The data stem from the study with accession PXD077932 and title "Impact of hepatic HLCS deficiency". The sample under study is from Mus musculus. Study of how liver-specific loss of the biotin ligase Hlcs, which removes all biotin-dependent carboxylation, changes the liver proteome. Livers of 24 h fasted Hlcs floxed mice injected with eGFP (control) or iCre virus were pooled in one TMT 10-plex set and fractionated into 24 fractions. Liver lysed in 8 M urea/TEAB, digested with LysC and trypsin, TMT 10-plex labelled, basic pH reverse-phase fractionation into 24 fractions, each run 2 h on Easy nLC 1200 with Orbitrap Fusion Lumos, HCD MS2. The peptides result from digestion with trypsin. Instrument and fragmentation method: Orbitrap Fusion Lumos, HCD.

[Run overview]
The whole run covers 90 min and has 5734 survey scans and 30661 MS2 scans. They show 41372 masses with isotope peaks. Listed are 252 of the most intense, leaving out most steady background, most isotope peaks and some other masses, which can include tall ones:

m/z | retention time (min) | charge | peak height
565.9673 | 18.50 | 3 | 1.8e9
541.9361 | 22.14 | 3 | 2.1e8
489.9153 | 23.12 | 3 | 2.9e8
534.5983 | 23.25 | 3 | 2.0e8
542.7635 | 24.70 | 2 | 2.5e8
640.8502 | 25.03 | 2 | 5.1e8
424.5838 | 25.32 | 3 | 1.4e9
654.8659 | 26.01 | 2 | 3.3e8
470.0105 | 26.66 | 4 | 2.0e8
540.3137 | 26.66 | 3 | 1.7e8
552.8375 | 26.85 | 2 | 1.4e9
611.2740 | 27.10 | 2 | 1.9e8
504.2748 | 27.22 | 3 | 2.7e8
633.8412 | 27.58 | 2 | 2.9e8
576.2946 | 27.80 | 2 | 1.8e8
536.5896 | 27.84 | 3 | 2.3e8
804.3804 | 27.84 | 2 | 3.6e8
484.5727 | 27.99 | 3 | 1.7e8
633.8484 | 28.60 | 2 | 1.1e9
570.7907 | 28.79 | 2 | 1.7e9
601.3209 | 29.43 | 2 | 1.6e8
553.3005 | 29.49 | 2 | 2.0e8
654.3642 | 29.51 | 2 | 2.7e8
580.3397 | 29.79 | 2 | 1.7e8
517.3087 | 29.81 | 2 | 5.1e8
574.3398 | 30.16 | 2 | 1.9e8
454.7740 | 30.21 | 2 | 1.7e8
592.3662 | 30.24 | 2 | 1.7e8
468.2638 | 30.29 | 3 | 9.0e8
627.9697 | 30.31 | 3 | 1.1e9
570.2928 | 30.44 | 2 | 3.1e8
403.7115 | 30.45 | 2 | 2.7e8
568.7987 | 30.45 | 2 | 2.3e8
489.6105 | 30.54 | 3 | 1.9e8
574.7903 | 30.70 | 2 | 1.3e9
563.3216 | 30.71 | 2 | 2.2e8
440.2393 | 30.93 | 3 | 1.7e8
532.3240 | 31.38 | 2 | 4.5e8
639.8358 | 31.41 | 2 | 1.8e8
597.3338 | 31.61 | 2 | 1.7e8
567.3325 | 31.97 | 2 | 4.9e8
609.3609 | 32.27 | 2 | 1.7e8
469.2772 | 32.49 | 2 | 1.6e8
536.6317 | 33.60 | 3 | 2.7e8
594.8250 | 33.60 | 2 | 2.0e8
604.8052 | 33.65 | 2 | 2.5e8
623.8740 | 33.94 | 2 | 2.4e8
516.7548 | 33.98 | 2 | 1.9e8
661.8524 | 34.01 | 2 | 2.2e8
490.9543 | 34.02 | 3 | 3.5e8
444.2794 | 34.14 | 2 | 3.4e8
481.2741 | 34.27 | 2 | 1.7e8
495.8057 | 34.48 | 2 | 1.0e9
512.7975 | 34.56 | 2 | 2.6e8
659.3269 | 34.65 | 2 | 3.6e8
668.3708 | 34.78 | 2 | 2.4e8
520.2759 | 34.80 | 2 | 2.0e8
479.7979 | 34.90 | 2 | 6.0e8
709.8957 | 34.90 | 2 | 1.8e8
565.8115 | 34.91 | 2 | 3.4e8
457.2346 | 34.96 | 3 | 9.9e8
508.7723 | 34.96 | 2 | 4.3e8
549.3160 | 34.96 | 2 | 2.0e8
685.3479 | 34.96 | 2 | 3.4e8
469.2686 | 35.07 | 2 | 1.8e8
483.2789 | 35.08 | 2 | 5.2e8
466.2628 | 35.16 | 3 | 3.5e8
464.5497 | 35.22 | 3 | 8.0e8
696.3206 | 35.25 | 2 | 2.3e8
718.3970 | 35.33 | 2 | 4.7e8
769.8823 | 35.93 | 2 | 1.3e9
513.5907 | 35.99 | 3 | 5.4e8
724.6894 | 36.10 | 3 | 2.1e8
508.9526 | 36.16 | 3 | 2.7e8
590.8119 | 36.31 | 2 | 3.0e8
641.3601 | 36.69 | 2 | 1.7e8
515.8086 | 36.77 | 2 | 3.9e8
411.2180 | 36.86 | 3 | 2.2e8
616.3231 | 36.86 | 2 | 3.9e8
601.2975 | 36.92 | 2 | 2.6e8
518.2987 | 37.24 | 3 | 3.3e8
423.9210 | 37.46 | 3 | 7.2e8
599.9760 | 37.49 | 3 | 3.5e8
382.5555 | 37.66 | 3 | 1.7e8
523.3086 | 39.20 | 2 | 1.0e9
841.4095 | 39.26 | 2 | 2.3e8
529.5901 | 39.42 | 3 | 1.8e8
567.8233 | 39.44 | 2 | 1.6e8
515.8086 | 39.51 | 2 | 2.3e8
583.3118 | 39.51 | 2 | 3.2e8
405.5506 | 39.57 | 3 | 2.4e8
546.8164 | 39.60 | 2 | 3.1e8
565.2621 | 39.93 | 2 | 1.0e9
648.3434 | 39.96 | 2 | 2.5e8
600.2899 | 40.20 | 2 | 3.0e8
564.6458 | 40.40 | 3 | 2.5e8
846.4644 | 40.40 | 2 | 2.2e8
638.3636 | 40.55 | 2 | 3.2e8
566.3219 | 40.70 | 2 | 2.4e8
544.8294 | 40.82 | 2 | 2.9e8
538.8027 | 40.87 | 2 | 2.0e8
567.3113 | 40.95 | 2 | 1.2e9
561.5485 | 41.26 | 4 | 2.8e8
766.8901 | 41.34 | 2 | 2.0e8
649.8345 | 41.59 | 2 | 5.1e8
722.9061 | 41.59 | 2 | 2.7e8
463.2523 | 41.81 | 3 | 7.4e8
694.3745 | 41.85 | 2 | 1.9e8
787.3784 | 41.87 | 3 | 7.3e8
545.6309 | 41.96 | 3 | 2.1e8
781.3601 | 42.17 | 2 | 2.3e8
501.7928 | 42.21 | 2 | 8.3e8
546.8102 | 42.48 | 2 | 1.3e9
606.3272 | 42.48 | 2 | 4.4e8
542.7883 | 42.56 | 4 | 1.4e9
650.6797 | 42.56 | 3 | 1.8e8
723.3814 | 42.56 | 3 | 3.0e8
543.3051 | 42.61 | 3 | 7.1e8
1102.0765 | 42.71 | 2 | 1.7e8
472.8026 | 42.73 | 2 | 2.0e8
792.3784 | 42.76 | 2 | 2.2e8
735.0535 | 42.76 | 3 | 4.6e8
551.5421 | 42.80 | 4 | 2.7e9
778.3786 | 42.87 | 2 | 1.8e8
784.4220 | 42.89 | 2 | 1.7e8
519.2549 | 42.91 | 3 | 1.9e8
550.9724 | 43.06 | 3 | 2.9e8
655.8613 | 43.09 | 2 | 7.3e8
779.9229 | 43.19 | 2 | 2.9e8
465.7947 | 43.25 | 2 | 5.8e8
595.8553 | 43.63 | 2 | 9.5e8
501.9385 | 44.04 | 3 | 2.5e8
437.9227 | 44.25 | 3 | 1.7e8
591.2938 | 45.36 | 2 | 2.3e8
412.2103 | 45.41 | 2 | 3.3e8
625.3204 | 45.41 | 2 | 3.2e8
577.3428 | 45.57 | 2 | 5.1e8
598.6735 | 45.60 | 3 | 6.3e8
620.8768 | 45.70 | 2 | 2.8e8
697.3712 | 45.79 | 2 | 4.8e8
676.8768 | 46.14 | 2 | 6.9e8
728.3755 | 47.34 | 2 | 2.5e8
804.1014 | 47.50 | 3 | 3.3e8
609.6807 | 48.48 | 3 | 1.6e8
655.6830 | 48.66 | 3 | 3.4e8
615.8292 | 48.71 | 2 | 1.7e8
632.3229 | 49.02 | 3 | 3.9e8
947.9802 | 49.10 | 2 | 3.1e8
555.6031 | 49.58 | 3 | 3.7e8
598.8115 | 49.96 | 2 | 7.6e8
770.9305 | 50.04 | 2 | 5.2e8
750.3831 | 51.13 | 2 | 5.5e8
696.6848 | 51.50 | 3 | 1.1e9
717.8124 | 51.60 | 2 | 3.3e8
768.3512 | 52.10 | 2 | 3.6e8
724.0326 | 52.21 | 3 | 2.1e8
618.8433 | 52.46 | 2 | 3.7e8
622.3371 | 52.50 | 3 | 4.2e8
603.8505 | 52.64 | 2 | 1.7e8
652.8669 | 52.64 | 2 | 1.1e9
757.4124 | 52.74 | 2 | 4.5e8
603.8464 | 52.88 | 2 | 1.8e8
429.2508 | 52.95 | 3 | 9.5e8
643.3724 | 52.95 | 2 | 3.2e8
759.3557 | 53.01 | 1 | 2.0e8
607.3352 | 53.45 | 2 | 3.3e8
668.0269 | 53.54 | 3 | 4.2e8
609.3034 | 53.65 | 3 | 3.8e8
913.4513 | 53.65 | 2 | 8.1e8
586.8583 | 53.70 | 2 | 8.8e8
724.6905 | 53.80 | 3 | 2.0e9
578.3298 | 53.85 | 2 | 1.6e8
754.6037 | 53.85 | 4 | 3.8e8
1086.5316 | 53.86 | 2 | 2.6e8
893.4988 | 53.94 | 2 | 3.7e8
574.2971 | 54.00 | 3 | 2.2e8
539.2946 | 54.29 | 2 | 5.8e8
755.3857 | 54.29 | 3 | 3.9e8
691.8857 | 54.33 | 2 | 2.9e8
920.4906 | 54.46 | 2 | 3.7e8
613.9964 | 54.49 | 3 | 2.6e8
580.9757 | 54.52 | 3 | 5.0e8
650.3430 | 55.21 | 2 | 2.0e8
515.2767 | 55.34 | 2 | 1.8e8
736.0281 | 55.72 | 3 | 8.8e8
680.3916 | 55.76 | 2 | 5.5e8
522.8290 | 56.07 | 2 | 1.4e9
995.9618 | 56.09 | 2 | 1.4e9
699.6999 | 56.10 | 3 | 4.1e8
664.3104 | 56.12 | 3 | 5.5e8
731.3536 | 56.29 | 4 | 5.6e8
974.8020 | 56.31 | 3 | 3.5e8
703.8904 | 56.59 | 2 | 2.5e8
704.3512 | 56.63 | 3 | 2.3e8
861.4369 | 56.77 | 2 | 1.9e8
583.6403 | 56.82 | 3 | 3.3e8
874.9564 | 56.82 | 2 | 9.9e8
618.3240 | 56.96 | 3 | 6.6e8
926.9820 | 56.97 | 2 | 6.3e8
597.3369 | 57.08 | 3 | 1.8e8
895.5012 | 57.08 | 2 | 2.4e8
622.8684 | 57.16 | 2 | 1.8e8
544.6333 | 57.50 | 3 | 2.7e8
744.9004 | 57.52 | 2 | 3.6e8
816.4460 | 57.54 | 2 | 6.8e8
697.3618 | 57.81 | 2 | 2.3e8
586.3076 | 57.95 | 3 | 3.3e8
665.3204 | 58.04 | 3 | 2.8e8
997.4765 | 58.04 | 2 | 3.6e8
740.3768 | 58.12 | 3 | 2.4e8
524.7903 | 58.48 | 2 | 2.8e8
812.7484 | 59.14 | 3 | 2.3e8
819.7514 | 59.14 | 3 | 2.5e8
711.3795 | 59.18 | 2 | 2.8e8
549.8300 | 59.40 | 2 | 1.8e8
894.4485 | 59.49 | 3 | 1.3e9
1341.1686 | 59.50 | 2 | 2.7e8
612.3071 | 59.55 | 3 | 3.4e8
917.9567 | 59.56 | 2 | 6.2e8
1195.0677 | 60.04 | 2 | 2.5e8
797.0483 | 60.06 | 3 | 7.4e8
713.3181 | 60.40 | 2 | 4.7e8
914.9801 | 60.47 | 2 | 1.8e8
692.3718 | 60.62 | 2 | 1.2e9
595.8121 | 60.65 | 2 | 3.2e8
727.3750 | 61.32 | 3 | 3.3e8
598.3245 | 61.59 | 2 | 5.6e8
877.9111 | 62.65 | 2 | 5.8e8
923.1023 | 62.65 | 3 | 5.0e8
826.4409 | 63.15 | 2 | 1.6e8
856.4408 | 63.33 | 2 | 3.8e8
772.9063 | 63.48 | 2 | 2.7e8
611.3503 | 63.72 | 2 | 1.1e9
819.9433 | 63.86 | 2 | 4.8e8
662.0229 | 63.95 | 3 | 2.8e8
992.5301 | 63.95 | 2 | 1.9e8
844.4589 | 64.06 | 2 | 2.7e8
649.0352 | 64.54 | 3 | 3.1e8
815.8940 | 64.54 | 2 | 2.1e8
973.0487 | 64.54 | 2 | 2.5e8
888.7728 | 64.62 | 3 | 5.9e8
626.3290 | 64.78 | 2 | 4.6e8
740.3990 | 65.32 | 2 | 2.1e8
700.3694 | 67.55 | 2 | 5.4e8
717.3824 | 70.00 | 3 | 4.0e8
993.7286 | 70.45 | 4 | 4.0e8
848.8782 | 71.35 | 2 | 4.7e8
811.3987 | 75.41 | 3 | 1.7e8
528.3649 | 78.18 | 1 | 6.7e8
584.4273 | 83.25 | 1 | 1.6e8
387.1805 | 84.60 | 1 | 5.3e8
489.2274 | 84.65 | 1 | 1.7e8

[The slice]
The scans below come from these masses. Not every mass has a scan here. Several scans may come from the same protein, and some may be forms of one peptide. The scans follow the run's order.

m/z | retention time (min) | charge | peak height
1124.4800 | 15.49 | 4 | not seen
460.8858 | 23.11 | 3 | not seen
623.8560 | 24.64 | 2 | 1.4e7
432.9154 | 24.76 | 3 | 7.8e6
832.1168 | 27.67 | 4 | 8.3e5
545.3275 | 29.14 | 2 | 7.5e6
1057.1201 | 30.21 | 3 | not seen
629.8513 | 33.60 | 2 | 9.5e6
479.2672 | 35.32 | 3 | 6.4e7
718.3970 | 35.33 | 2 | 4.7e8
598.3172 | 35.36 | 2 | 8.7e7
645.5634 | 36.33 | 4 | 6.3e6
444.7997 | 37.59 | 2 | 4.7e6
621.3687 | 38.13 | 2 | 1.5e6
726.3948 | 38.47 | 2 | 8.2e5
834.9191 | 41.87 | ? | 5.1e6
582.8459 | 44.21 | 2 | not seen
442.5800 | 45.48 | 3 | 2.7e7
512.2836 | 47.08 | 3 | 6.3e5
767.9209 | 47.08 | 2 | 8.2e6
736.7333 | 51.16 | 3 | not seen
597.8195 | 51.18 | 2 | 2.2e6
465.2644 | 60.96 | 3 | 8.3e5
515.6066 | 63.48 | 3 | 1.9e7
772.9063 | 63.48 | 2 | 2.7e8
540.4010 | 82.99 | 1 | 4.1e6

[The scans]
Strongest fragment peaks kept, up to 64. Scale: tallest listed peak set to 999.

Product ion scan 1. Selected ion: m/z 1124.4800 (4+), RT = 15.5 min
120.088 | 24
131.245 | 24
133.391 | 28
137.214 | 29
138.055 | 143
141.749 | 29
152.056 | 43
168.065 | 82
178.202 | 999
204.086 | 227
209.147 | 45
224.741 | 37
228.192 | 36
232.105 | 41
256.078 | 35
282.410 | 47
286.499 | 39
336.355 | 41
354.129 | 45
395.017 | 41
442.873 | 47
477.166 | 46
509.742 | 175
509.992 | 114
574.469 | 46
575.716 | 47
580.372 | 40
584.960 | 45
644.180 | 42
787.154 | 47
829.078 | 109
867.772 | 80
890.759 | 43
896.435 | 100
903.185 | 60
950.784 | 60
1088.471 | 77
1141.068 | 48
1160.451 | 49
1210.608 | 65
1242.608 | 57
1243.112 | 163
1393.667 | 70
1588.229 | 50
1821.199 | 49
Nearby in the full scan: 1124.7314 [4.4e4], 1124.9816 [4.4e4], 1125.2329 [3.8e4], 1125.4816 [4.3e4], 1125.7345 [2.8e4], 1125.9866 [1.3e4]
Sequence: unidentified

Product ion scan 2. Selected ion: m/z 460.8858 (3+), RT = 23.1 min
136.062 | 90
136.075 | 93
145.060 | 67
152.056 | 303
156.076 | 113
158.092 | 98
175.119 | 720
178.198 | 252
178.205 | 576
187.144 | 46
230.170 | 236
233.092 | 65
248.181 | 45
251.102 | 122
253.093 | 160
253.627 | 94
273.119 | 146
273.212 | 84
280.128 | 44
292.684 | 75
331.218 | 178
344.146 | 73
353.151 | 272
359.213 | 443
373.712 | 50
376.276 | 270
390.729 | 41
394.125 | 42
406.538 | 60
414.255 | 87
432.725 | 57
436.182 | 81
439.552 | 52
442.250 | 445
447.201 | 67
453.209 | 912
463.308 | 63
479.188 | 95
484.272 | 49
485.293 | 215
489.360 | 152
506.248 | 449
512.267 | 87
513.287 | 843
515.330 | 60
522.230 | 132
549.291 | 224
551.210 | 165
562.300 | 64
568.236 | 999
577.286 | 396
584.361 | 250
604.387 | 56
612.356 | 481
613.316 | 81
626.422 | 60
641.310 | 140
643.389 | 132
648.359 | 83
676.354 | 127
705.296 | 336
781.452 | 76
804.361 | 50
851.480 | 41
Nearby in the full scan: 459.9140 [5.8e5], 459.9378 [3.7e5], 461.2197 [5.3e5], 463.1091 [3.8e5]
Sequence: (+229.16)-EM(+15.99)AVHN(+0.98)YDR, 0.99
Labelled peaks: 175.119 [y1], 453.209 [y3], 568.236 [y4], 705.296 [y5], 353.151 [y5²⁺], 804.361 [y6], 359.213 [b1], 506.248 [b2], 577.286 [b3], 676.354 [b4], 158.092 [y1-NH3], 273.119 [y2-NH3], 436.182 [y3-NH3], 551.210 [y4-NH3], 344.146 [y5-H2O²⁺], 442.250 [b2-CH4SO], 513.287 [b3-CH4SO], 612.356 [b4-CH4SO], 331.218 [a1], 549.291 [a3], 648.359 [a4], 439.552 [precursor-CH4SO³⁺], 253.093 [int. HN(+0.98)], 394.125 [int. N(+0.98)YD], 136.075 [immonium Y], 230.170 [whole tag]

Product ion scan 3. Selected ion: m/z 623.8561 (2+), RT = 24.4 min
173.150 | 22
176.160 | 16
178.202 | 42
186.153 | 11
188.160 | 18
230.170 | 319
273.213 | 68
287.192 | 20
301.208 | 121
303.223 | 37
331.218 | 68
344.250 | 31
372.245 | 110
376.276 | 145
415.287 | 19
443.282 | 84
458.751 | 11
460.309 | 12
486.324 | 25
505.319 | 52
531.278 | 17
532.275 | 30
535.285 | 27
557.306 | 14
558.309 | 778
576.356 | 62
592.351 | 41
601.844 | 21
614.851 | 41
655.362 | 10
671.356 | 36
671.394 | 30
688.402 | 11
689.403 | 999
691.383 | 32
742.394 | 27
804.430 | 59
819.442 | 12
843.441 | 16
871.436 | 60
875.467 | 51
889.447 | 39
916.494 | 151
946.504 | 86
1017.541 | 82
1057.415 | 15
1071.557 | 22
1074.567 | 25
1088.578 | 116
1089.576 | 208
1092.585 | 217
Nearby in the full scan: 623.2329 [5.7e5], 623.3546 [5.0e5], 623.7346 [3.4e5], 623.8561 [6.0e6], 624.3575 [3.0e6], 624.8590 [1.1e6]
Sequence: (+229.16)-AAADPSEK(+229.16), 0.99
Labelled peaks: 376.276 [y1], 505.319 [y2], 592.351 [y3], 689.403 [y4], 804.430 [y5], 875.467 [y6], 946.504 [y7], 301.208 [b1], 372.245 [b2], 443.282 [b3], 558.309 [b4], 655.362 [b5], 742.394 [b6], 871.436 [b7], 671.394 [y4-H2O], 273.213 [a1], 344.250 [a2], 415.287 [a3], 843.441 [a7], 614.851 [precursor-H2O²⁺], 230.170 [whole tag]

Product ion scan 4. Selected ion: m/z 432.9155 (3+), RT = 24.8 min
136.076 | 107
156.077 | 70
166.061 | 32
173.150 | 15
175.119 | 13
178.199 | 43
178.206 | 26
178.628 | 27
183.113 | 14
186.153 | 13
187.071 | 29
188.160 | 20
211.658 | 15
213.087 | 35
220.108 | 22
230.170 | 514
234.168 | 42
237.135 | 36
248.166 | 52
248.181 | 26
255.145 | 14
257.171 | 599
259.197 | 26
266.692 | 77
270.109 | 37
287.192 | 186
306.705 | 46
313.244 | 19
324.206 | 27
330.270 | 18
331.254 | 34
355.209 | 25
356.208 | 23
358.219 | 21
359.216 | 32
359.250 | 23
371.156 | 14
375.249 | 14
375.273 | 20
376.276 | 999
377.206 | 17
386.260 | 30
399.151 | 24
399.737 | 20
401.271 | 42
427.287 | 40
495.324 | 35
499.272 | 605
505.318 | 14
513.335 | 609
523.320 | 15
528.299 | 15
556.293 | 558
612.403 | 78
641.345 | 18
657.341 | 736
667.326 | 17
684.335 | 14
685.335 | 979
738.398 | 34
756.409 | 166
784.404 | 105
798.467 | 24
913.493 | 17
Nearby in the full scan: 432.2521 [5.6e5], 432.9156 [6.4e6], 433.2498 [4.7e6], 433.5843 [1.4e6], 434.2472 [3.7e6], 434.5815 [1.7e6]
Sequence: (+229.16)-GPDGEVHK(+229.16), 0.99
Labelled peaks: 376.276 [y1], 513.335 [y2], 257.171 [y2²⁺], 612.403 [y3], 306.705 [y3²⁺], 798.467 [y5], 399.737 [y5²⁺], 913.493 [y6], 287.192 [b1], 499.272 [b3], 556.293 [b4], 685.335 [b5], 784.404 [b6], 359.250 [y1-NH3], 495.324 [y2-H2O], 667.326 [b5-H2O], 259.197 [a1], 528.299 [a4], 657.341 [a5], 756.409 [a6], 187.071 [int. GE], 213.087 [int. PD], 237.135 [int. VH], 270.109 [int. PDG], 399.151 [int. PDGE], 230.170 [whole tag]

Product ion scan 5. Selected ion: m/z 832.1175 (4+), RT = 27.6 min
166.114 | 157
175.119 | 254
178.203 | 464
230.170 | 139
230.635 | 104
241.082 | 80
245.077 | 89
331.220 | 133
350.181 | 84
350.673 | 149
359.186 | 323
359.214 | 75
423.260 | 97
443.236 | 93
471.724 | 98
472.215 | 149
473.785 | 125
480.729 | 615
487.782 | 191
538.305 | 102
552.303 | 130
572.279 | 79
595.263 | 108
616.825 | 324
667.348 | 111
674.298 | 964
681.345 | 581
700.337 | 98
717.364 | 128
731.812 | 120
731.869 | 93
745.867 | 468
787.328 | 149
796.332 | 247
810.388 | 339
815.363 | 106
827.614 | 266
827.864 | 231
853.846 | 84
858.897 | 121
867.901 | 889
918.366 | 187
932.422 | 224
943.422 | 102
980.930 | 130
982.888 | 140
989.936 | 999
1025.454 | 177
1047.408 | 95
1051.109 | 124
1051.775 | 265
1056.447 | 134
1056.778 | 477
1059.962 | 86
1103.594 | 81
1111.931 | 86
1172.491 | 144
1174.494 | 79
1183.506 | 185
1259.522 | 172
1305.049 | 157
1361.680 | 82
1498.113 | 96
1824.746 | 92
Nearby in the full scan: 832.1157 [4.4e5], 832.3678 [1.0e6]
Sequence: (+229.16)-EK(+229.16)EEEEEEEDEDASGGDQDQEERR, 0.99
Labelled peaks: 175.119 [y1], 331.220 [y2], 166.114 [y2²⁺], 230.635 [y3²⁺], 717.364 [y5], 359.186 [y5²⁺], 480.729 [y7²⁺], 595.263 [y10²⁺], 674.298 [y12²⁺], 731.812 [y13²⁺], 796.332 [y14²⁺], 853.846 [y15²⁺], 918.366 [y16²⁺], 982.888 [y17²⁺], 1047.408 [y18²⁺], 1111.931 [y19²⁺], 359.214 [b1], 423.260 [b3²⁺], 487.782 [b4²⁺], 1103.594 [b5], 552.303 [b5²⁺], 616.825 [b6²⁺], 1361.680 [b7], 681.345 [b7²⁺], 745.867 [b8²⁺], 810.388 [b9²⁺], 867.901 [b10²⁺], 932.422 [b11²⁺], 989.936 [b12²⁺], 1025.454 [b13²⁺], 1183.506 [b17²⁺], 1305.049 [b19²⁺], 1498.113 [b22²⁺], 1051.109 [b23³⁺], 443.236 [y3-NH3], 572.279 [y4-NH3], 700.337 [y5-NH3], 350.181 [y5-H2O²⁺], 350.673 [y5-NH3²⁺], 815.363 [y6-NH3], 943.422 [y7-NH3], 471.724 [y7-H2O²⁺], 472.215 [y7-NH3²⁺], 1172.491 [y10-NH3], 1259.522 [y11-NH3], 787.328 [y14-H2O²⁺], 858.897 [b10-H2O²⁺], 980.930 [b12-H2O²⁺], 1059.962 [b14-H2O²⁺], 1174.494 [b17-H2O²⁺], 827.614 [precursor-H2O⁴⁺], 827.864 [precursor-NH3⁴⁺], 245.077 [int. ED], 230.170 [whole tag]

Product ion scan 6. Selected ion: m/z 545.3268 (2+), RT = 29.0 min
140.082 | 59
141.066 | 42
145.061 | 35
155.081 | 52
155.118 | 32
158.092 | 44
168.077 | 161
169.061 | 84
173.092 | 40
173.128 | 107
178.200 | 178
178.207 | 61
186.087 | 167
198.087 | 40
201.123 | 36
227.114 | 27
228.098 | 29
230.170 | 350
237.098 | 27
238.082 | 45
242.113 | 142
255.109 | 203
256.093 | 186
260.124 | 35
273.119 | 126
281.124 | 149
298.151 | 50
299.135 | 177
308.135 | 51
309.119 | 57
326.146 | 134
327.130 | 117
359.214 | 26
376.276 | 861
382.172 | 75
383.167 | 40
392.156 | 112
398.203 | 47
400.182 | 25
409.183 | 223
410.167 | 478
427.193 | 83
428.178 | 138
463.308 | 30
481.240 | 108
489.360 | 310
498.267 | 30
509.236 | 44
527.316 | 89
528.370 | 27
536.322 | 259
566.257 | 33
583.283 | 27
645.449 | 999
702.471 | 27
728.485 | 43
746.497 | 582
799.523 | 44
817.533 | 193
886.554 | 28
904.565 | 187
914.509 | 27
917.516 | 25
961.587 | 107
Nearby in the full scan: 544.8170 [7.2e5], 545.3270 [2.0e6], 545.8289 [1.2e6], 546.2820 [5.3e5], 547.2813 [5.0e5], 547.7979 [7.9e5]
Sequence: QGSATVGLK(+229.16), 0.99
Labelled peaks: 376.276 [y1], 489.360 [y2], 645.449 [y4], 746.497 [y5], 817.533 [y6], 904.565 [y7], 961.587 [y8], 186.087 [b2], 273.119 [b3], 528.370 [y3-H2O], 728.485 [y5-H2O], 799.523 [y6-H2O], 886.554 [y7-H2O], 168.077 [b2-H2O], 169.061 [b2-NH3], 255.109 [b3-H2O], 256.093 [b3-NH3], 326.146 [b4-H2O], 327.130 [b4-NH3], 427.193 [b5-H2O], 428.178 [b5-NH3], 583.283 [b7-H2O], 158.092 [a2], 536.322 [precursor-H2O²⁺], 145.061 [int. GS], 155.081 [int. AT-H2O], 173.092 [int. AT], 173.128 [int. TV-CO], 201.123 [int. TV], 242.113 [int. SAT-H2O], 260.124 [int. SAT], 230.170 [whole tag]

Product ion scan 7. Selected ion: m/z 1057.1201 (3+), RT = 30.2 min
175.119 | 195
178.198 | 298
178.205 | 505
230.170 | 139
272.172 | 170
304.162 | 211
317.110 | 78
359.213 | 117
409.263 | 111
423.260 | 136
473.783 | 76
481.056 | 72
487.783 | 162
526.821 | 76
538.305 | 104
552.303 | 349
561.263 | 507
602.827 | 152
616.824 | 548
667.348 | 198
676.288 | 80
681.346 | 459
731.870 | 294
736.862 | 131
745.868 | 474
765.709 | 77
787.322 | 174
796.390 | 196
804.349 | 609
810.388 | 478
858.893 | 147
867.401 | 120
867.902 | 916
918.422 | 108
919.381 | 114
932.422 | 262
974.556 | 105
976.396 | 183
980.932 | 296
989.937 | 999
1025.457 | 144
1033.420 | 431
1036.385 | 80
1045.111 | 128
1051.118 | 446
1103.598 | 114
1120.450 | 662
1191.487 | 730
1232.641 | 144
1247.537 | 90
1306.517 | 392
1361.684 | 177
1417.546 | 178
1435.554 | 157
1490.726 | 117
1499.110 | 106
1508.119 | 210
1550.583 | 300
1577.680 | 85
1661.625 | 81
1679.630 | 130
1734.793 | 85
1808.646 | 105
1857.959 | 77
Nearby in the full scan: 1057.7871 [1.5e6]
Relative to scan 5, this peptide measures about 156.10 Da lighter. Recurring here: that scan's b7²⁺, b8²⁺, b9²⁺, b10²⁺, b11²⁺, b12²⁺, b13²⁺ and y1. Shifted by that mass: that scan's y5 to 561.263 (y4 here).
Sequence: (+229.16)-EK(+229.16)EEEEEEEDEDASGGDQDQEER, 0.99
Labelled peaks: 175.119 [y1], 304.162 [y2], 561.263 [y4], 676.288 [y5], 804.349 [y6], 919.381 [y7], 976.396 [y8], 1033.420 [y9], 1120.450 [y10], 1191.487 [y11], 1306.517 [y12], 1435.554 [y13], 1550.583 [y14], 1679.630 [y15], 359.213 [b1], 423.260 [b3²⁺], 974.556 [b4], 487.783 [b4²⁺], 1103.598 [b5], 552.303 [b5²⁺], 1232.641 [b6], 616.824 [b6²⁺], 1361.684 [b7], 681.346 [b7²⁺], 1490.726 [b8], 745.868 [b8²⁺], 810.388 [b9²⁺], 1734.793 [b10], 867.902 [b10²⁺], 932.422 [b11²⁺], 989.937 [b12²⁺], 1025.457 [b13²⁺], 1247.537 [b18²⁺], 787.322 [y6-NH3], 1417.546 [y13-H2O], 1661.625 [y15-H2O], 736.862 [b8-H2O²⁺], 858.893 [b10-H2O²⁺], 980.932 [b12-H2O²⁺], 1051.118 [precursor-H2O³⁺], 317.110 [int. SGGD], 230.170 [whole tag]

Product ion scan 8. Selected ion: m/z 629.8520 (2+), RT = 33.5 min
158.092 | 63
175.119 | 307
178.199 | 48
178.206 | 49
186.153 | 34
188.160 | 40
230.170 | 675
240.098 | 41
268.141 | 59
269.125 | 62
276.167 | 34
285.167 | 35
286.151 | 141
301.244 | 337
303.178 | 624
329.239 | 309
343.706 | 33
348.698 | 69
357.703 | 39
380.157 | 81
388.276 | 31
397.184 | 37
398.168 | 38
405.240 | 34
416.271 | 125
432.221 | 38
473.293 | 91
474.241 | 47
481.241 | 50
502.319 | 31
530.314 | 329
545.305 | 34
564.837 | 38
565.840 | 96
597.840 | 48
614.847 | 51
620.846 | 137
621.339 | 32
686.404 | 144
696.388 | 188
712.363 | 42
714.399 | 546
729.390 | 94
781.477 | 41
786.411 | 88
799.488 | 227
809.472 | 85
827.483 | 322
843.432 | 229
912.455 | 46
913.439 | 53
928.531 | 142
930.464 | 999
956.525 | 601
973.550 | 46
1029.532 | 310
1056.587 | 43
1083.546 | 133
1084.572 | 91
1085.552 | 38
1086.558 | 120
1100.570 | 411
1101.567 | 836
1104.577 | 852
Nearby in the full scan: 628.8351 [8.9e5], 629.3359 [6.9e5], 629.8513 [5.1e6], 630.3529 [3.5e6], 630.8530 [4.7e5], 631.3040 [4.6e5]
Sequence: (+229.16)-VSGGPSLEQR, 0.99
Labelled peaks: 175.119 [y1], 303.178 [y2], 432.221 [y3], 545.305 [y4], 729.390 [y6], 786.411 [y7], 843.432 [y8], 930.464 [y9], 329.239 [b1], 416.271 [b2], 473.293 [b3], 530.314 [b4], 714.399 [b6], 827.483 [b7], 956.525 [b8], 158.092 [y1-NH3], 285.167 [y2-H2O], 286.151 [y2-NH3], 712.363 [y6-NH3], 912.455 [y9-H2O], 913.439 [y9-NH3], 696.388 [b6-H2O], 809.472 [b7-H2O], 301.244 [a1], 388.276 [a2], 502.319 [a4], 686.404 [a6], 799.488 [a7], 928.531 [a8], 620.846 [precursor-H2O²⁺], 621.339 [precursor-NH3²⁺], 230.170 [whole tag]

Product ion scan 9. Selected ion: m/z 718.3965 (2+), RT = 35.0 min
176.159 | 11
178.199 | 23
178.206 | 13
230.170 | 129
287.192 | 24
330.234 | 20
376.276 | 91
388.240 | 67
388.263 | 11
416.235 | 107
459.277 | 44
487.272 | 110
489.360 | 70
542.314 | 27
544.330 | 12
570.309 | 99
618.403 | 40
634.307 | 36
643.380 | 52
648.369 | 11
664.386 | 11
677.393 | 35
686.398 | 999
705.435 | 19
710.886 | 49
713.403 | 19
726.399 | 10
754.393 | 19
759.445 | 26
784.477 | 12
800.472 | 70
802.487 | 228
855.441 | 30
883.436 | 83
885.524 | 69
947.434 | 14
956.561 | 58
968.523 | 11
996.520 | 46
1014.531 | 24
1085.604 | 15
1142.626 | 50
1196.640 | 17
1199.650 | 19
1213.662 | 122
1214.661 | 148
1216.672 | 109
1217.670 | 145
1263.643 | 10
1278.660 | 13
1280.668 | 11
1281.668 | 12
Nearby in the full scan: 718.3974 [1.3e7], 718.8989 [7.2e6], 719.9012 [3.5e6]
Sequence: (+229.16)-GEAM(+15.99)PSELK(+229.16), 0.99
Labelled peaks: 376.276 [y1], 489.360 [y2], 618.403 [y3], 705.435 [y4], 802.487 [y5], 287.192 [b1], 416.235 [b2], 487.272 [b3], 634.307 [b4], 947.434 [b7], 784.477 [y5-H2O], 885.524 [y6-CH4SO], 956.561 [y7-CH4SO], 1085.604 [y8-CH4SO], 570.309 [b4-CH4SO], 754.393 [b6-CH4SO], 883.436 [b7-CH4SO], 996.520 [b8-CH4SO], 388.240 [a2], 459.277 [a3], 686.398 [precursor-CH4SO²⁺], 230.170 [whole tag]

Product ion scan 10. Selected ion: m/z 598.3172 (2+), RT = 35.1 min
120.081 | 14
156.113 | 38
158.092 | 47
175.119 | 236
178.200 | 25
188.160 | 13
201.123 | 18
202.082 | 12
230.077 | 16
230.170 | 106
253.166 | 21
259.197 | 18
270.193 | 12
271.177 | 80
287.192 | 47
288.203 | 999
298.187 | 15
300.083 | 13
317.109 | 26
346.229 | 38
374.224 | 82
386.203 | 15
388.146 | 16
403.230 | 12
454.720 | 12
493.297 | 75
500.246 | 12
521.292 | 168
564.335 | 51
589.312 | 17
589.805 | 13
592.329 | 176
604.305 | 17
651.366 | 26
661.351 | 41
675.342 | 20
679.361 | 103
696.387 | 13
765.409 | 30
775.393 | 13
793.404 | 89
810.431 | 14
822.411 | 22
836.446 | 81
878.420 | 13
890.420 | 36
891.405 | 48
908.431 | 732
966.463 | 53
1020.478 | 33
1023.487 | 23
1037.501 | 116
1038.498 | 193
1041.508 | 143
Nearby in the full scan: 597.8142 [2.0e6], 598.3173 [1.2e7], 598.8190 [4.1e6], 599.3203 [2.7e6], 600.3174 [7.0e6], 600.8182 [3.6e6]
Sequence: (+229.16)-GSFASNDIR, 0.99
Labelled peaks: 175.119 [y1], 288.203 [y2], 403.230 [y3], 604.305 [y5], 675.342 [y6], 822.411 [y7], 287.192 [b1], 374.224 [b2], 521.292 [b3], 592.329 [b4], 679.361 [b5], 793.404 [b6], 908.431 [b7], 158.092 [y1-NH3], 270.193 [y2-H2O], 271.177 [y2-NH3], 386.203 [y3-NH3], 500.246 [y4-NH3], 661.351 [b5-H2O], 775.393 [b6-H2O], 890.420 [b7-H2O], 891.405 [b7-NH3], 259.197 [a1], 346.229 [a2], 493.297 [a3], 564.335 [a4], 651.366 [a5], 765.409 [a6], 589.312 [precursor-H2O²⁺], 589.805 [precursor-NH3²⁺], 202.082 [int. SN], 230.077 [int. ND], 317.109 [int. SND], 388.146 [int. ASND], 120.081 [immonium F], 230.170 [whole tag]

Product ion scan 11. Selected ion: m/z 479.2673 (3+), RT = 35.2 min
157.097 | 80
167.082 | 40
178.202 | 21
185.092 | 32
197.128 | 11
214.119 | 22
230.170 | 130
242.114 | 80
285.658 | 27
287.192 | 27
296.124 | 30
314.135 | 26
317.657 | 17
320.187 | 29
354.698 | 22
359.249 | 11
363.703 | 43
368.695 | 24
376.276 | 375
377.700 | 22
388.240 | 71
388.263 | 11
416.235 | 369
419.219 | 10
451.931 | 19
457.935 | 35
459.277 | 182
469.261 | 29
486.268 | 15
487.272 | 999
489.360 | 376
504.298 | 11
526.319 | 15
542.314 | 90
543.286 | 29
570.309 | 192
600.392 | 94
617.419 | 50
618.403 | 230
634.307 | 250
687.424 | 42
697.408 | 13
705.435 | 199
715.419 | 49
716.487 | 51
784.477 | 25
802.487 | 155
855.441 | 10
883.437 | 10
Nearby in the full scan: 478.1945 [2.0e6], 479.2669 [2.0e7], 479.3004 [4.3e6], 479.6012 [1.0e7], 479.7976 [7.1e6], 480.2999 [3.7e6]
Same neutral mass as scan 9, in a different charge state and at about the same time. Shared peaks include that scan's b2, b3, b4, y1, y2, y3, y4 and y5.
Sequence: (+229.16)-GEAM(+15.99)PSELK(+229.16), 0.99
Labelled peaks: 376.276 [y1], 489.360 [y2], 618.403 [y3], 705.435 [y4], 802.487 [y5], 287.192 [b1], 416.235 [b2], 487.272 [b3], 634.307 [b4], 359.249 [y1-NH3], 600.392 [y3-H2O], 687.424 [y4-H2O], 784.477 [y5-H2O], 469.261 [b3-H2O], 570.309 [b4-CH4SO], 883.437 [b7-CH4SO], 388.240 [a2], 459.277 [a3], 457.935 [precursor-CH4SO³⁺], 157.097 [int. PS-CO], 167.082 [int. PS-H2O], 185.092 [int. PS], 296.124 [int. PSE-H2O], 314.135 [int. PSE], 230.170 [whole tag]

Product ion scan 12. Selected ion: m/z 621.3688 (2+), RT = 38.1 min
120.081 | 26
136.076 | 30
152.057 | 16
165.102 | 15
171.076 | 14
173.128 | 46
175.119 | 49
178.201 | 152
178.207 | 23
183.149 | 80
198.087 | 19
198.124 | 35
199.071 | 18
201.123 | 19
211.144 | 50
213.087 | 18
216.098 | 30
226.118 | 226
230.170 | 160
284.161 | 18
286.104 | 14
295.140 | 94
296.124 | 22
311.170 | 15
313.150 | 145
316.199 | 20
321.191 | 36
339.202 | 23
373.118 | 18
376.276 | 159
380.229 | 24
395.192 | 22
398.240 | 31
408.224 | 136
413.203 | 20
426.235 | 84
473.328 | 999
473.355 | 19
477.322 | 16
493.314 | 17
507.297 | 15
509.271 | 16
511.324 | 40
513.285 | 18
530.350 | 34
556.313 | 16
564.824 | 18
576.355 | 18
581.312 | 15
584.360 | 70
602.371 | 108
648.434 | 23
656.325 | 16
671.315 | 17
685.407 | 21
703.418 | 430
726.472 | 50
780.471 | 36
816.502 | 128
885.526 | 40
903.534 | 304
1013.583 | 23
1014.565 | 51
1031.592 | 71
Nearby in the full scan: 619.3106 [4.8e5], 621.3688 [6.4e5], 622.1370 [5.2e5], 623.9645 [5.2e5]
Sequence: LPQSITEPK(+229.16), 0.99
Labelled peaks: 376.276 [y1], 473.328 [y2], 602.371 [y3], 703.418 [y4], 816.502 [y5], 903.534 [y6], 1031.592 [y7], 564.824 [y8²⁺], 211.144 [b2], 339.202 [b3], 426.235 [b4], 584.360 [y3-H2O], 685.407 [y4-H2O], 885.526 [y6-H2O], 1013.583 [y7-H2O], 1014.565 [y7-NH3], 507.297 [y7-H2O²⁺], 556.313 [y8-NH3²⁺], 321.191 [b3-H2O], 408.224 [b4-H2O], 183.149 [a2], 398.240 [a4], 173.128 [int. SI-CO], 198.087 [int. QS-H2O], 198.124 [int. PQ-CO], 201.123 [int. SI], 216.098 [int. QS], 226.118 [int. PQ], 295.140 [int. PQS-H2O], 313.150 [int. PQS], 656.325 [int. PQSITE], 230.170 [whole tag]

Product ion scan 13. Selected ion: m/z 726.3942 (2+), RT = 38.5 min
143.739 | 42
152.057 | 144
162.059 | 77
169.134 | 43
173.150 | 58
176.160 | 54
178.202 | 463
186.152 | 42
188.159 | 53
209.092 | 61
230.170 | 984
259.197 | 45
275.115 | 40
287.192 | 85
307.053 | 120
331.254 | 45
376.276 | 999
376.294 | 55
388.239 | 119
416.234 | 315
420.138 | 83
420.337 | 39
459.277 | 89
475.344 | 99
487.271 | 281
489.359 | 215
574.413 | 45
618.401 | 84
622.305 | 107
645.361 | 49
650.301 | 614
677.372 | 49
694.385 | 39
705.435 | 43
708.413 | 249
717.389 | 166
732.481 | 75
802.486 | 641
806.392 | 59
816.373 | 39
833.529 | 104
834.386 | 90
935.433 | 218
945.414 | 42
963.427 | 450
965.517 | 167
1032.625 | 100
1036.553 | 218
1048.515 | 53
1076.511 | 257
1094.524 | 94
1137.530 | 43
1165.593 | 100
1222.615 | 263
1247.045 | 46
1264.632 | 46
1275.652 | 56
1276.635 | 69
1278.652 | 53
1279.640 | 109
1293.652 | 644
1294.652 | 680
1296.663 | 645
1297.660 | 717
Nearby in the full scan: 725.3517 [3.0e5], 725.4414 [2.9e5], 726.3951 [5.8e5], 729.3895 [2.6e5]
Compared with scan 11, the neutral mass is about 15.99 Da heavier. Shared peaks include scan 11's b1, b2, b3, y1, y2, y3, y4 and y5. Moved by the same mass: that scan's b4 to 650.301.
Sequence: (+229.16)-GEAM(+31.99)PSELK(+229.16), 0.90
Labelled peaks: 376.276 [y1], 489.359 [y2], 618.401 [y3], 705.435 [y4], 802.486 [y5], 965.517 [y6], 1036.553 [y7], 1165.593 [y8], 287.192 [b1], 416.234 [b2], 487.271 [b3], 650.301 [b4], 834.386 [b6], 963.427 [b7], 1076.511 [b8], 816.373 [b6-H2O], 945.414 [b7-H2O], 259.197 [a1], 388.239 [a2], 459.277 [a3], 622.305 [a4], 806.392 [a6], 935.433 [a7], 1048.515 [a8], 717.389 [precursor-H2O²⁺], 230.170 [whole tag]

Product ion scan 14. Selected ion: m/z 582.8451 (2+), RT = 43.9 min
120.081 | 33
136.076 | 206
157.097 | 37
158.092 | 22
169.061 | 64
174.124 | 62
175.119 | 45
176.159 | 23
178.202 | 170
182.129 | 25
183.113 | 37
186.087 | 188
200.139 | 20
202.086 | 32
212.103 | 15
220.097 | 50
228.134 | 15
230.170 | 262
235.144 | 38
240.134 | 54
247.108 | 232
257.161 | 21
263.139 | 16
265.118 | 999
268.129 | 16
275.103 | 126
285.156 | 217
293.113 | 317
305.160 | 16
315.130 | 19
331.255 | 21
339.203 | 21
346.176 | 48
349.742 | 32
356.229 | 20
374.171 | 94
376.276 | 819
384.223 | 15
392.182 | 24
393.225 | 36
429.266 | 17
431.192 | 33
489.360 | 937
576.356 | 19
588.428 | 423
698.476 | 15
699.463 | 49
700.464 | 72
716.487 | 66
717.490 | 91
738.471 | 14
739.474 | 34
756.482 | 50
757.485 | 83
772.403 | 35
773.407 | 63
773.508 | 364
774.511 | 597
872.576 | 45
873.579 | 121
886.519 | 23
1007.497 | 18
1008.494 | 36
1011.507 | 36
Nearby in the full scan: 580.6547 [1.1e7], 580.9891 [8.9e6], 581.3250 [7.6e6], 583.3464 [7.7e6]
Sequence: EYVGQVLK(+229.16), 0.99
Labelled peaks: 376.276 [y1], 489.360 [y2], 588.428 [y3], 716.487 [y4], 773.508 [y5], 872.576 [y6], 293.113 [b2], 392.182 [b3], 698.476 [y4-H2O], 699.463 [y4-NH3], 756.482 [y5-NH3], 275.103 [b2-H2O], 374.171 [b3-H2O], 431.192 [b4-H2O], 265.118 [a2], 157.097 [int. VG], 158.092 [int. GQ-CO], 186.087 [int. GQ], 200.139 [int. QV-CO], 228.134 [int. QV], 235.144 [int. YV-CO], 263.139 [int. YV], 285.156 [int. VGQ], 384.223 [int. VGQV], 136.076 [immonium Y], 230.170 [whole tag]

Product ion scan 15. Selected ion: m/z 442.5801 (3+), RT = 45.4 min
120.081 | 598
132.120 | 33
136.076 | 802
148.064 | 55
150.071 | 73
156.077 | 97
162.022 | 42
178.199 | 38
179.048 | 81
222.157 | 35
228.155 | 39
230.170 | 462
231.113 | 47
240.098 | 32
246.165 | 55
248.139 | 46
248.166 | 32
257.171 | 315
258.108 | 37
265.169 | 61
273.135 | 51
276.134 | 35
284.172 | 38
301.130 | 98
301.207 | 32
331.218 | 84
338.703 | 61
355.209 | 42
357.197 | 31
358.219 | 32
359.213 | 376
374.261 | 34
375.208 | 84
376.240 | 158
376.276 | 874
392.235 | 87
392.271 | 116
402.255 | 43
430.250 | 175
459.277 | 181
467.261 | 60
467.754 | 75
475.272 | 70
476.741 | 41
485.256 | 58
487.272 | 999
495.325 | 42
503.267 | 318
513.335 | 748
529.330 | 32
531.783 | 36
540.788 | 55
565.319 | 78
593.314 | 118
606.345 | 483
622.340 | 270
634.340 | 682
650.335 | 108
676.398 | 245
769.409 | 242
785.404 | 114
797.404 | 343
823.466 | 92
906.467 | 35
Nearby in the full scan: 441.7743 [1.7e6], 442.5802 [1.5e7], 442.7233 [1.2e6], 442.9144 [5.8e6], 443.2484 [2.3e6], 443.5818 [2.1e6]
Sequence: NFIQYFHK(+229.16), 0.70 or NFIQFYHK(+229.16), 0.20
Labelled peaks for the leading candidate: 376.276 [y1], 513.335 [y2], 257.171 [y2²⁺], 823.466 [y4], 606.345 [y7²⁺], 503.267 [b4], 495.325 [y2-H2O], 467.754 [y5-NH3²⁺], 485.256 [b4-H2O], 120.081 [immonium F], 136.076 [immonium Y], 230.170 [whole tag]

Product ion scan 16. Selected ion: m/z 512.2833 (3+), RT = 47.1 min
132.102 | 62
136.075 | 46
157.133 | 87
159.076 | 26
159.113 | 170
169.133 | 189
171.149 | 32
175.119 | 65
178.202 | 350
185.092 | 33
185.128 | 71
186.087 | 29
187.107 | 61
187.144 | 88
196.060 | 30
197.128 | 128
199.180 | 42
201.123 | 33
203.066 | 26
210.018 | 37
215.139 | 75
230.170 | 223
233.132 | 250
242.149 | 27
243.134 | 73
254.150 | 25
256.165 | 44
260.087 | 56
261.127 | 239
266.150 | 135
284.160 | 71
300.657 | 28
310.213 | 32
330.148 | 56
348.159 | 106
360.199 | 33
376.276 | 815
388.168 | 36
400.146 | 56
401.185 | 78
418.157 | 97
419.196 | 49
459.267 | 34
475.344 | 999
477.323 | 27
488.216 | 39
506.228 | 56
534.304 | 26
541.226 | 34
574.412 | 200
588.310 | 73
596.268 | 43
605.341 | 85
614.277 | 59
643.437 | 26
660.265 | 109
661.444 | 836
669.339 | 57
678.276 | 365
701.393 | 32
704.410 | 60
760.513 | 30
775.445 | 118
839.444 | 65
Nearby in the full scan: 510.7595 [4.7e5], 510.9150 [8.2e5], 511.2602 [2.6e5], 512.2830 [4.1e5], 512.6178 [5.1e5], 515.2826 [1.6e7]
Sequence: M(+15.99)LSASGDPVSVVK(+229.16), 0.99
Labelled peaks: 376.276 [y1], 475.344 [y2], 574.412 [y3], 661.444 [y4], 760.513 [y5], 261.127 [b2], 348.159 [b3], 419.196 [b4], 506.228 [b5], 678.276 [b7], 643.437 [y4-H2O], 197.128 [b2-CH4SO], 284.160 [b3-CH4SO], 330.148 [b3-H2O], 401.185 [b4-H2O], 488.216 [b5-H2O], 614.277 [b7-CH4SO], 660.265 [b7-H2O], 233.132 [a2], 159.076 [int. SA], 159.113 [int. VS-CO], 187.107 [int. VS], 201.123 [int. LS], 260.087 [int. SGD], 230.170 [whole tag]

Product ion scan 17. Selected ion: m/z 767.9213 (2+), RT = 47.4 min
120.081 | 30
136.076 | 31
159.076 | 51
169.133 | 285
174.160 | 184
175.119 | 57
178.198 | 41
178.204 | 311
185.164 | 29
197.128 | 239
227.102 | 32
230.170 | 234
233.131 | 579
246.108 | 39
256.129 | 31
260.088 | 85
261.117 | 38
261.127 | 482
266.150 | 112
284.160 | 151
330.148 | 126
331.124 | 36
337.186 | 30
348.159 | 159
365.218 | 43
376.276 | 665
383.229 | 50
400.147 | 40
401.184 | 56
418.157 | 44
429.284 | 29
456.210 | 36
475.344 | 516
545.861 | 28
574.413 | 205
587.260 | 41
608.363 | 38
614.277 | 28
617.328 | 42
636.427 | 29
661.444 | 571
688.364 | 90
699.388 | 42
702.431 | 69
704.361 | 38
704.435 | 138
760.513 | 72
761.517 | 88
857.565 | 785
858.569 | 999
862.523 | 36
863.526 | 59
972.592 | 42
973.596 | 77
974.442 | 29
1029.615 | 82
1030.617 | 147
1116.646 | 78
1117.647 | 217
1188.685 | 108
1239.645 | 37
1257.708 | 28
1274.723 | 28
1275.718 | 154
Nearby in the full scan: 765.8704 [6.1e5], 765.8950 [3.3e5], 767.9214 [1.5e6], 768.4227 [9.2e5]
Same neutral mass as scan 16, at another charge and at about the same time. The peaks in common include that scan's b2, b3, y1, y2, y3, y4 and y5.
Sequence: M(+15.99)LSASGDPVSVVK(+229.16), 0.99
Labelled peaks: 376.276 [y1], 475.344 [y2], 574.413 [y3], 661.444 [y4], 760.513 [y5], 857.565 [y6], 429.284 [y6²⁺], 972.592 [y7], 1029.615 [y8], 1116.646 [y9], 1274.723 [y11], 261.127 [b2], 348.159 [b3], 197.128 [b2-CH4SO], 284.160 [b3-CH4SO], 330.148 [b3-H2O], 401.184 [b4-H2O], 614.277 [b7-CH4SO], 233.131 [a2], 159.076 [int. SA], 246.108 [int. SAS], 260.088 [int. SGD], 331.124 [int. ASGD], 383.229 [int. PVSV], 230.170 [whole tag]

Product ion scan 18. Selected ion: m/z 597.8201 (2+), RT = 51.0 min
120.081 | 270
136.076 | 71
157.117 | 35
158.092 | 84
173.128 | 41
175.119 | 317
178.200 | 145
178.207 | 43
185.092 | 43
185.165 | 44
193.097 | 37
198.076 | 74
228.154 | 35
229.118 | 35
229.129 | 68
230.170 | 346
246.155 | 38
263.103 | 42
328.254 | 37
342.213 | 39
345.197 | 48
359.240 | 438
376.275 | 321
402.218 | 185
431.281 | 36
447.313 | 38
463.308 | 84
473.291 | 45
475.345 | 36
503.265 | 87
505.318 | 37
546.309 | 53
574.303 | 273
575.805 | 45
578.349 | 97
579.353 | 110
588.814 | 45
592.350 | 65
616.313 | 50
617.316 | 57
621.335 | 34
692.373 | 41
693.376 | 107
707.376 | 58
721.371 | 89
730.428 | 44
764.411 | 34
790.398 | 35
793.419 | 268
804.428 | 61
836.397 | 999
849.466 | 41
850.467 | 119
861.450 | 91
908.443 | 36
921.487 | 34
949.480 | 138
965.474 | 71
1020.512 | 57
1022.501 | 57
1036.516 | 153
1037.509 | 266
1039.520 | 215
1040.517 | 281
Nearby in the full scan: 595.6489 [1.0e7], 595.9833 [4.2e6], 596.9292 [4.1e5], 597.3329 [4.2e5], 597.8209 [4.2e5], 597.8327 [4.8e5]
Sequence: (+229.16)-GDTAFDLAR, 0.99
Labelled peaks: 175.119 [y1], 246.155 [y2], 359.240 [y3], 621.335 [y5], 692.373 [y6], 793.419 [y7], 908.443 [y8], 402.218 [b2], 503.265 [b3], 574.303 [b4], 721.371 [b5], 836.397 [b6], 949.480 [b7], 1020.512 [b8], 158.092 [y1-NH3], 229.129 [y2-NH3], 342.213 [y3-NH3], 546.309 [a4], 693.376 [a5], 921.487 [a7], 588.814 [precursor-H2O²⁺], 229.118 [int. DL], 263.103 [int. FD], 120.081 [immonium F], 230.170 [whole tag]

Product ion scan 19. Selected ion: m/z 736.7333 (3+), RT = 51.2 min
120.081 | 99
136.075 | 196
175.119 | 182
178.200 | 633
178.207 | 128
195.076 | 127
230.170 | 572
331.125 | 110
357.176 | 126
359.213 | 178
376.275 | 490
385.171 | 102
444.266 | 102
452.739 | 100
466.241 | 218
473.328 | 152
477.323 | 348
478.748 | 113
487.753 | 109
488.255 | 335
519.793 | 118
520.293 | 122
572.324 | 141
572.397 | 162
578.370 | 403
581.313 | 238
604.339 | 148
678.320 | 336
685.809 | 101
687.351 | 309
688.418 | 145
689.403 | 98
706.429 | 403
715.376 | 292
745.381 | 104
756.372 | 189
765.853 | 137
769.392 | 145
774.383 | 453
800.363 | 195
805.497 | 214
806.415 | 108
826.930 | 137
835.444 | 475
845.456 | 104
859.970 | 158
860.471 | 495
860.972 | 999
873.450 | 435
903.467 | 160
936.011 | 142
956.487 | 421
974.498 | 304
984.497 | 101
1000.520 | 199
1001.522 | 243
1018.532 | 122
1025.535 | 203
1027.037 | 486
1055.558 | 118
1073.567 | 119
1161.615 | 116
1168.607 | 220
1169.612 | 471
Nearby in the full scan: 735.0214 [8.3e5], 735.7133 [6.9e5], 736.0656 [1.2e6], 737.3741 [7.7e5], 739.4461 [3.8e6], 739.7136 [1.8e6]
Sequence: (+229.16)-DVQDSVTVSNEVQTTK(+229.16), 0.99
Labelled peaks: 376.275 [y1], 477.323 [y2], 578.370 [y3], 706.429 [y4], 805.497 [y5], 444.266 [b2], 572.324 [b3], 687.351 [b4], 774.383 [b5], 873.450 [b6], 974.498 [b7], 1073.567 [b8], 688.418 [y4-H2O], 689.403 [y4-NH3], 756.372 [b5-H2O], 956.487 [b7-H2O], 1055.558 [b8-H2O], 845.456 [a6], 331.125 [int. QDS], 357.176 [int. EVQ], 230.170 [whole tag]
Likely also present: (+229.16)-EEPPSLRPAPPPISGGGYR (3+, m/z 736.07): 175.119 [y1], 488.255 [b2], 769.392 [b5], 806.415 [y8], 903.467 [y9], 1000.520 [y10], 1168.607 [y12]

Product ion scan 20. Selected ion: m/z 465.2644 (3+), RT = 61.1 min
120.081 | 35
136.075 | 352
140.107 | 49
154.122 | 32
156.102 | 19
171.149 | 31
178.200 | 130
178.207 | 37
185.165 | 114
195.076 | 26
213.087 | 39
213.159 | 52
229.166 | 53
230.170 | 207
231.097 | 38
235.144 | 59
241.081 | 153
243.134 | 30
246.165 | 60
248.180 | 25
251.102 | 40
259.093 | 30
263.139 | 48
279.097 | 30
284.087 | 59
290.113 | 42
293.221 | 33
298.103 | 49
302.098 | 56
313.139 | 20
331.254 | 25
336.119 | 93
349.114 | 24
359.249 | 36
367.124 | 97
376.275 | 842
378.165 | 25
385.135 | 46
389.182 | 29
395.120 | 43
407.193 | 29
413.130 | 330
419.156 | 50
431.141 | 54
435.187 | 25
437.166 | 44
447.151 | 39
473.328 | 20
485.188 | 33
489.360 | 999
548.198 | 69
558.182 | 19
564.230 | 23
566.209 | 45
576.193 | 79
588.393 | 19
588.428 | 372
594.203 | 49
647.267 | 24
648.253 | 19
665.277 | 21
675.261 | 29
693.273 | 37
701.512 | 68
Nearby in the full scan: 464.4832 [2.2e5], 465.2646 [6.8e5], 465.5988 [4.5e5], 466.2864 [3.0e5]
Sequence: EEGDYVLVLK(+229.16), 0.99
Labelled peaks: 376.275 [y1], 489.360 [y2], 588.428 [y3], 701.512 [y4], 259.093 [b2], 431.141 [b4], 594.203 [b5], 693.273 [b6], 359.249 [y1-NH3], 241.081 [b2-H2O], 298.103 [b3-H2O], 413.130 [b4-H2O], 576.193 [b5-H2O], 675.261 [b6-H2O], 231.097 [a2], 566.209 [a5], 665.277 [a6], 185.165 [int. VL-CO], 213.159 [int. VL], 235.144 [int. YV-CO], 251.102 [int. DY-CO], 263.139 [int. YV], 279.097 [int. DY], 284.087 [int. EGD-H2O], 302.098 [int. EGD], 336.119 [int. GDY], 378.165 [int. DYV], 435.187 [int. GDYV], 136.075 [immonium Y], 230.170 [whole tag]

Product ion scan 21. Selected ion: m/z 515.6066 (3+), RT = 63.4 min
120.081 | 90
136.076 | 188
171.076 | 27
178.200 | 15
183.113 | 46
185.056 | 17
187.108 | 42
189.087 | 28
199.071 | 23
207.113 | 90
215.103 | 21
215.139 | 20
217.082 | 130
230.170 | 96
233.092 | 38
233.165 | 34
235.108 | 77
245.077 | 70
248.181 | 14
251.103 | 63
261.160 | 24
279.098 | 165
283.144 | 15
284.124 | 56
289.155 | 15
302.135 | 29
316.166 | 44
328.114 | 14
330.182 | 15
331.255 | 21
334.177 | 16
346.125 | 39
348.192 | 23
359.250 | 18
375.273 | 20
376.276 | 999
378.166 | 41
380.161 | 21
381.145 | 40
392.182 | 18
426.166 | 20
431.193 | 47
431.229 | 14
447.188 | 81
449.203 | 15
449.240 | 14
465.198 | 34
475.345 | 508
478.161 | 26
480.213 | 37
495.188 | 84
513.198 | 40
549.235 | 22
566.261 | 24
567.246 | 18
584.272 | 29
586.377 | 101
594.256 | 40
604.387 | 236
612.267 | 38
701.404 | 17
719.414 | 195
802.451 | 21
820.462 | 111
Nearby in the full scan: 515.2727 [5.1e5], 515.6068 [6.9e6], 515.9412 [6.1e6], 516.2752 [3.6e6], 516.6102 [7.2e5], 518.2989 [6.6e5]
Sequence: YDVSFITDEVK(+229.16), 0.99
Labelled peaks: 376.276 [y1], 475.345 [y2], 604.387 [y3], 719.414 [y4], 820.462 [y5], 279.098 [b2], 378.166 [b3], 465.198 [b4], 612.267 [b5], 359.250 [y1-NH3], 586.377 [y3-H2O], 701.404 [y4-H2O], 802.451 [y5-H2O], 447.188 [b4-H2O], 594.256 [b5-H2O], 251.103 [a2], 584.272 [a5], 187.108 [int. VS], 189.087 [int. TD-CO], 199.071 [int. TD-H2O], 207.113 [int. SF-CO], 215.103 [int. DV], 215.139 [int. IT], 217.082 [int. TD], 233.165 [int. FI-CO], 235.108 [int. SF], 245.077 [int. DE], 261.160 [int. FI], 284.124 [int. DVS-H2O], 302.135 [int. DVS], 316.166 [int. VSF-H2O], 328.114 [int. TDE-H2O], 330.182 [int. SFI-H2O], 334.177 [int. VSF], 346.125 [int. TDE], 348.192 [int. SFI], 449.203 [int. DVSF], 449.240 [int. SFIT], 120.081 [immonium F], 136.076 [immonium Y], 230.170 [whole tag]

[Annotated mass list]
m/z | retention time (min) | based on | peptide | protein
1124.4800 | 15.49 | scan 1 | unassigned | -
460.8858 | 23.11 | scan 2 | (+229.16)-EM(+15.99)AVHN(+0.98)YDR | Mttp
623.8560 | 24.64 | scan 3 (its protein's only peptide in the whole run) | (+229.16)-AAADPSEK(+229.16) | Fkbp15 (rests on one peptide)
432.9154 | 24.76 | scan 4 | (+229.16)-GPDGEVHK(+229.16) | Irf3
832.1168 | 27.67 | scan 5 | (+229.16)-EK(+229.16)EEEEEEEDEDASGGDQDQEERR | Rad21
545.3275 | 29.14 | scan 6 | QGSATVGLK(+229.16) | Psma1
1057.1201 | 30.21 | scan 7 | (+229.16)-EK(+229.16)EEEEEEEDEDASGGDQDQEER | Rad21
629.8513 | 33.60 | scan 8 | (+229.16)-VSGGPSLEQR | Eif3l
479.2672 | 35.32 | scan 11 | (+229.16)-GEAM(+15.99)PSELK(+229.16) | Grhpr
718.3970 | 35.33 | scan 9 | (+229.16)-GEAM(+15.99)PSELK(+229.16) | Grhpr
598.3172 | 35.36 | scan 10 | (+229.16)-GSFASNDIR | Mttp
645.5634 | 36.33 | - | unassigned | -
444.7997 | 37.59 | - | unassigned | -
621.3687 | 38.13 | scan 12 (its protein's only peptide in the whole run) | LPQSITEPK(+229.16) | Ltn1 (rests on one peptide)
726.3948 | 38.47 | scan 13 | (+229.16)-GEAM(+31.99)PSELK(+229.16) | Grhpr
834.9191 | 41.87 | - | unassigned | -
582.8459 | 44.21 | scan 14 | EYVGQVLK(+229.16) | Irf3
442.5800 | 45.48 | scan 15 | NFIQYFHK(+229.16) (uncertain) | Eif3l, if the peptide is right
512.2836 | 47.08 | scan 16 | M(+15.99)LSASGDPVSVVK(+229.16) | Mttp
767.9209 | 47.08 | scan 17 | M(+15.99)LSASGDPVSVVK(+229.16) | Mttp
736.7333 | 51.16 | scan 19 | (+229.16)-DVQDSVTVSNEVQTTK(+229.16) | Capza1
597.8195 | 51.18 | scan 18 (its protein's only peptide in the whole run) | (+229.16)-GDTAFDLAR | Cdkn2c (rests on one peptide)
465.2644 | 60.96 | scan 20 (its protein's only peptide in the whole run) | EEGDYVLVLK(+229.16) | Mlec (rests on one peptide)
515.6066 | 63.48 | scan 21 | YDVSFITDEVK(+229.16) | Mttp
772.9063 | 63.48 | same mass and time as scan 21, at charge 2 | YDVSFITDEVK(+229.16) | Mttp
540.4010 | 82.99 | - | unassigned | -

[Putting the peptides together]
- Scans 2, 10, 16, 17 and 21: 4 peptides of Microsomal triglyceride transfer protein large subunit (Mttp, O08601). These scans cover residues 417-425, 511-521, 598-606 and 716-728 of its 894 residues.
- Scans 4 and 14: 2 peptides of Interferon regulatory factor 3 (Irf3, P70671). These scans cover residues 252-259 and 299-306 of its 419 residues.
- Scans 5 and 7: 2 peptides of Double-strand-break repair protein rad21 homolog (Rad21, Q61550). These scans cover residues 536-559 of its 635 residues.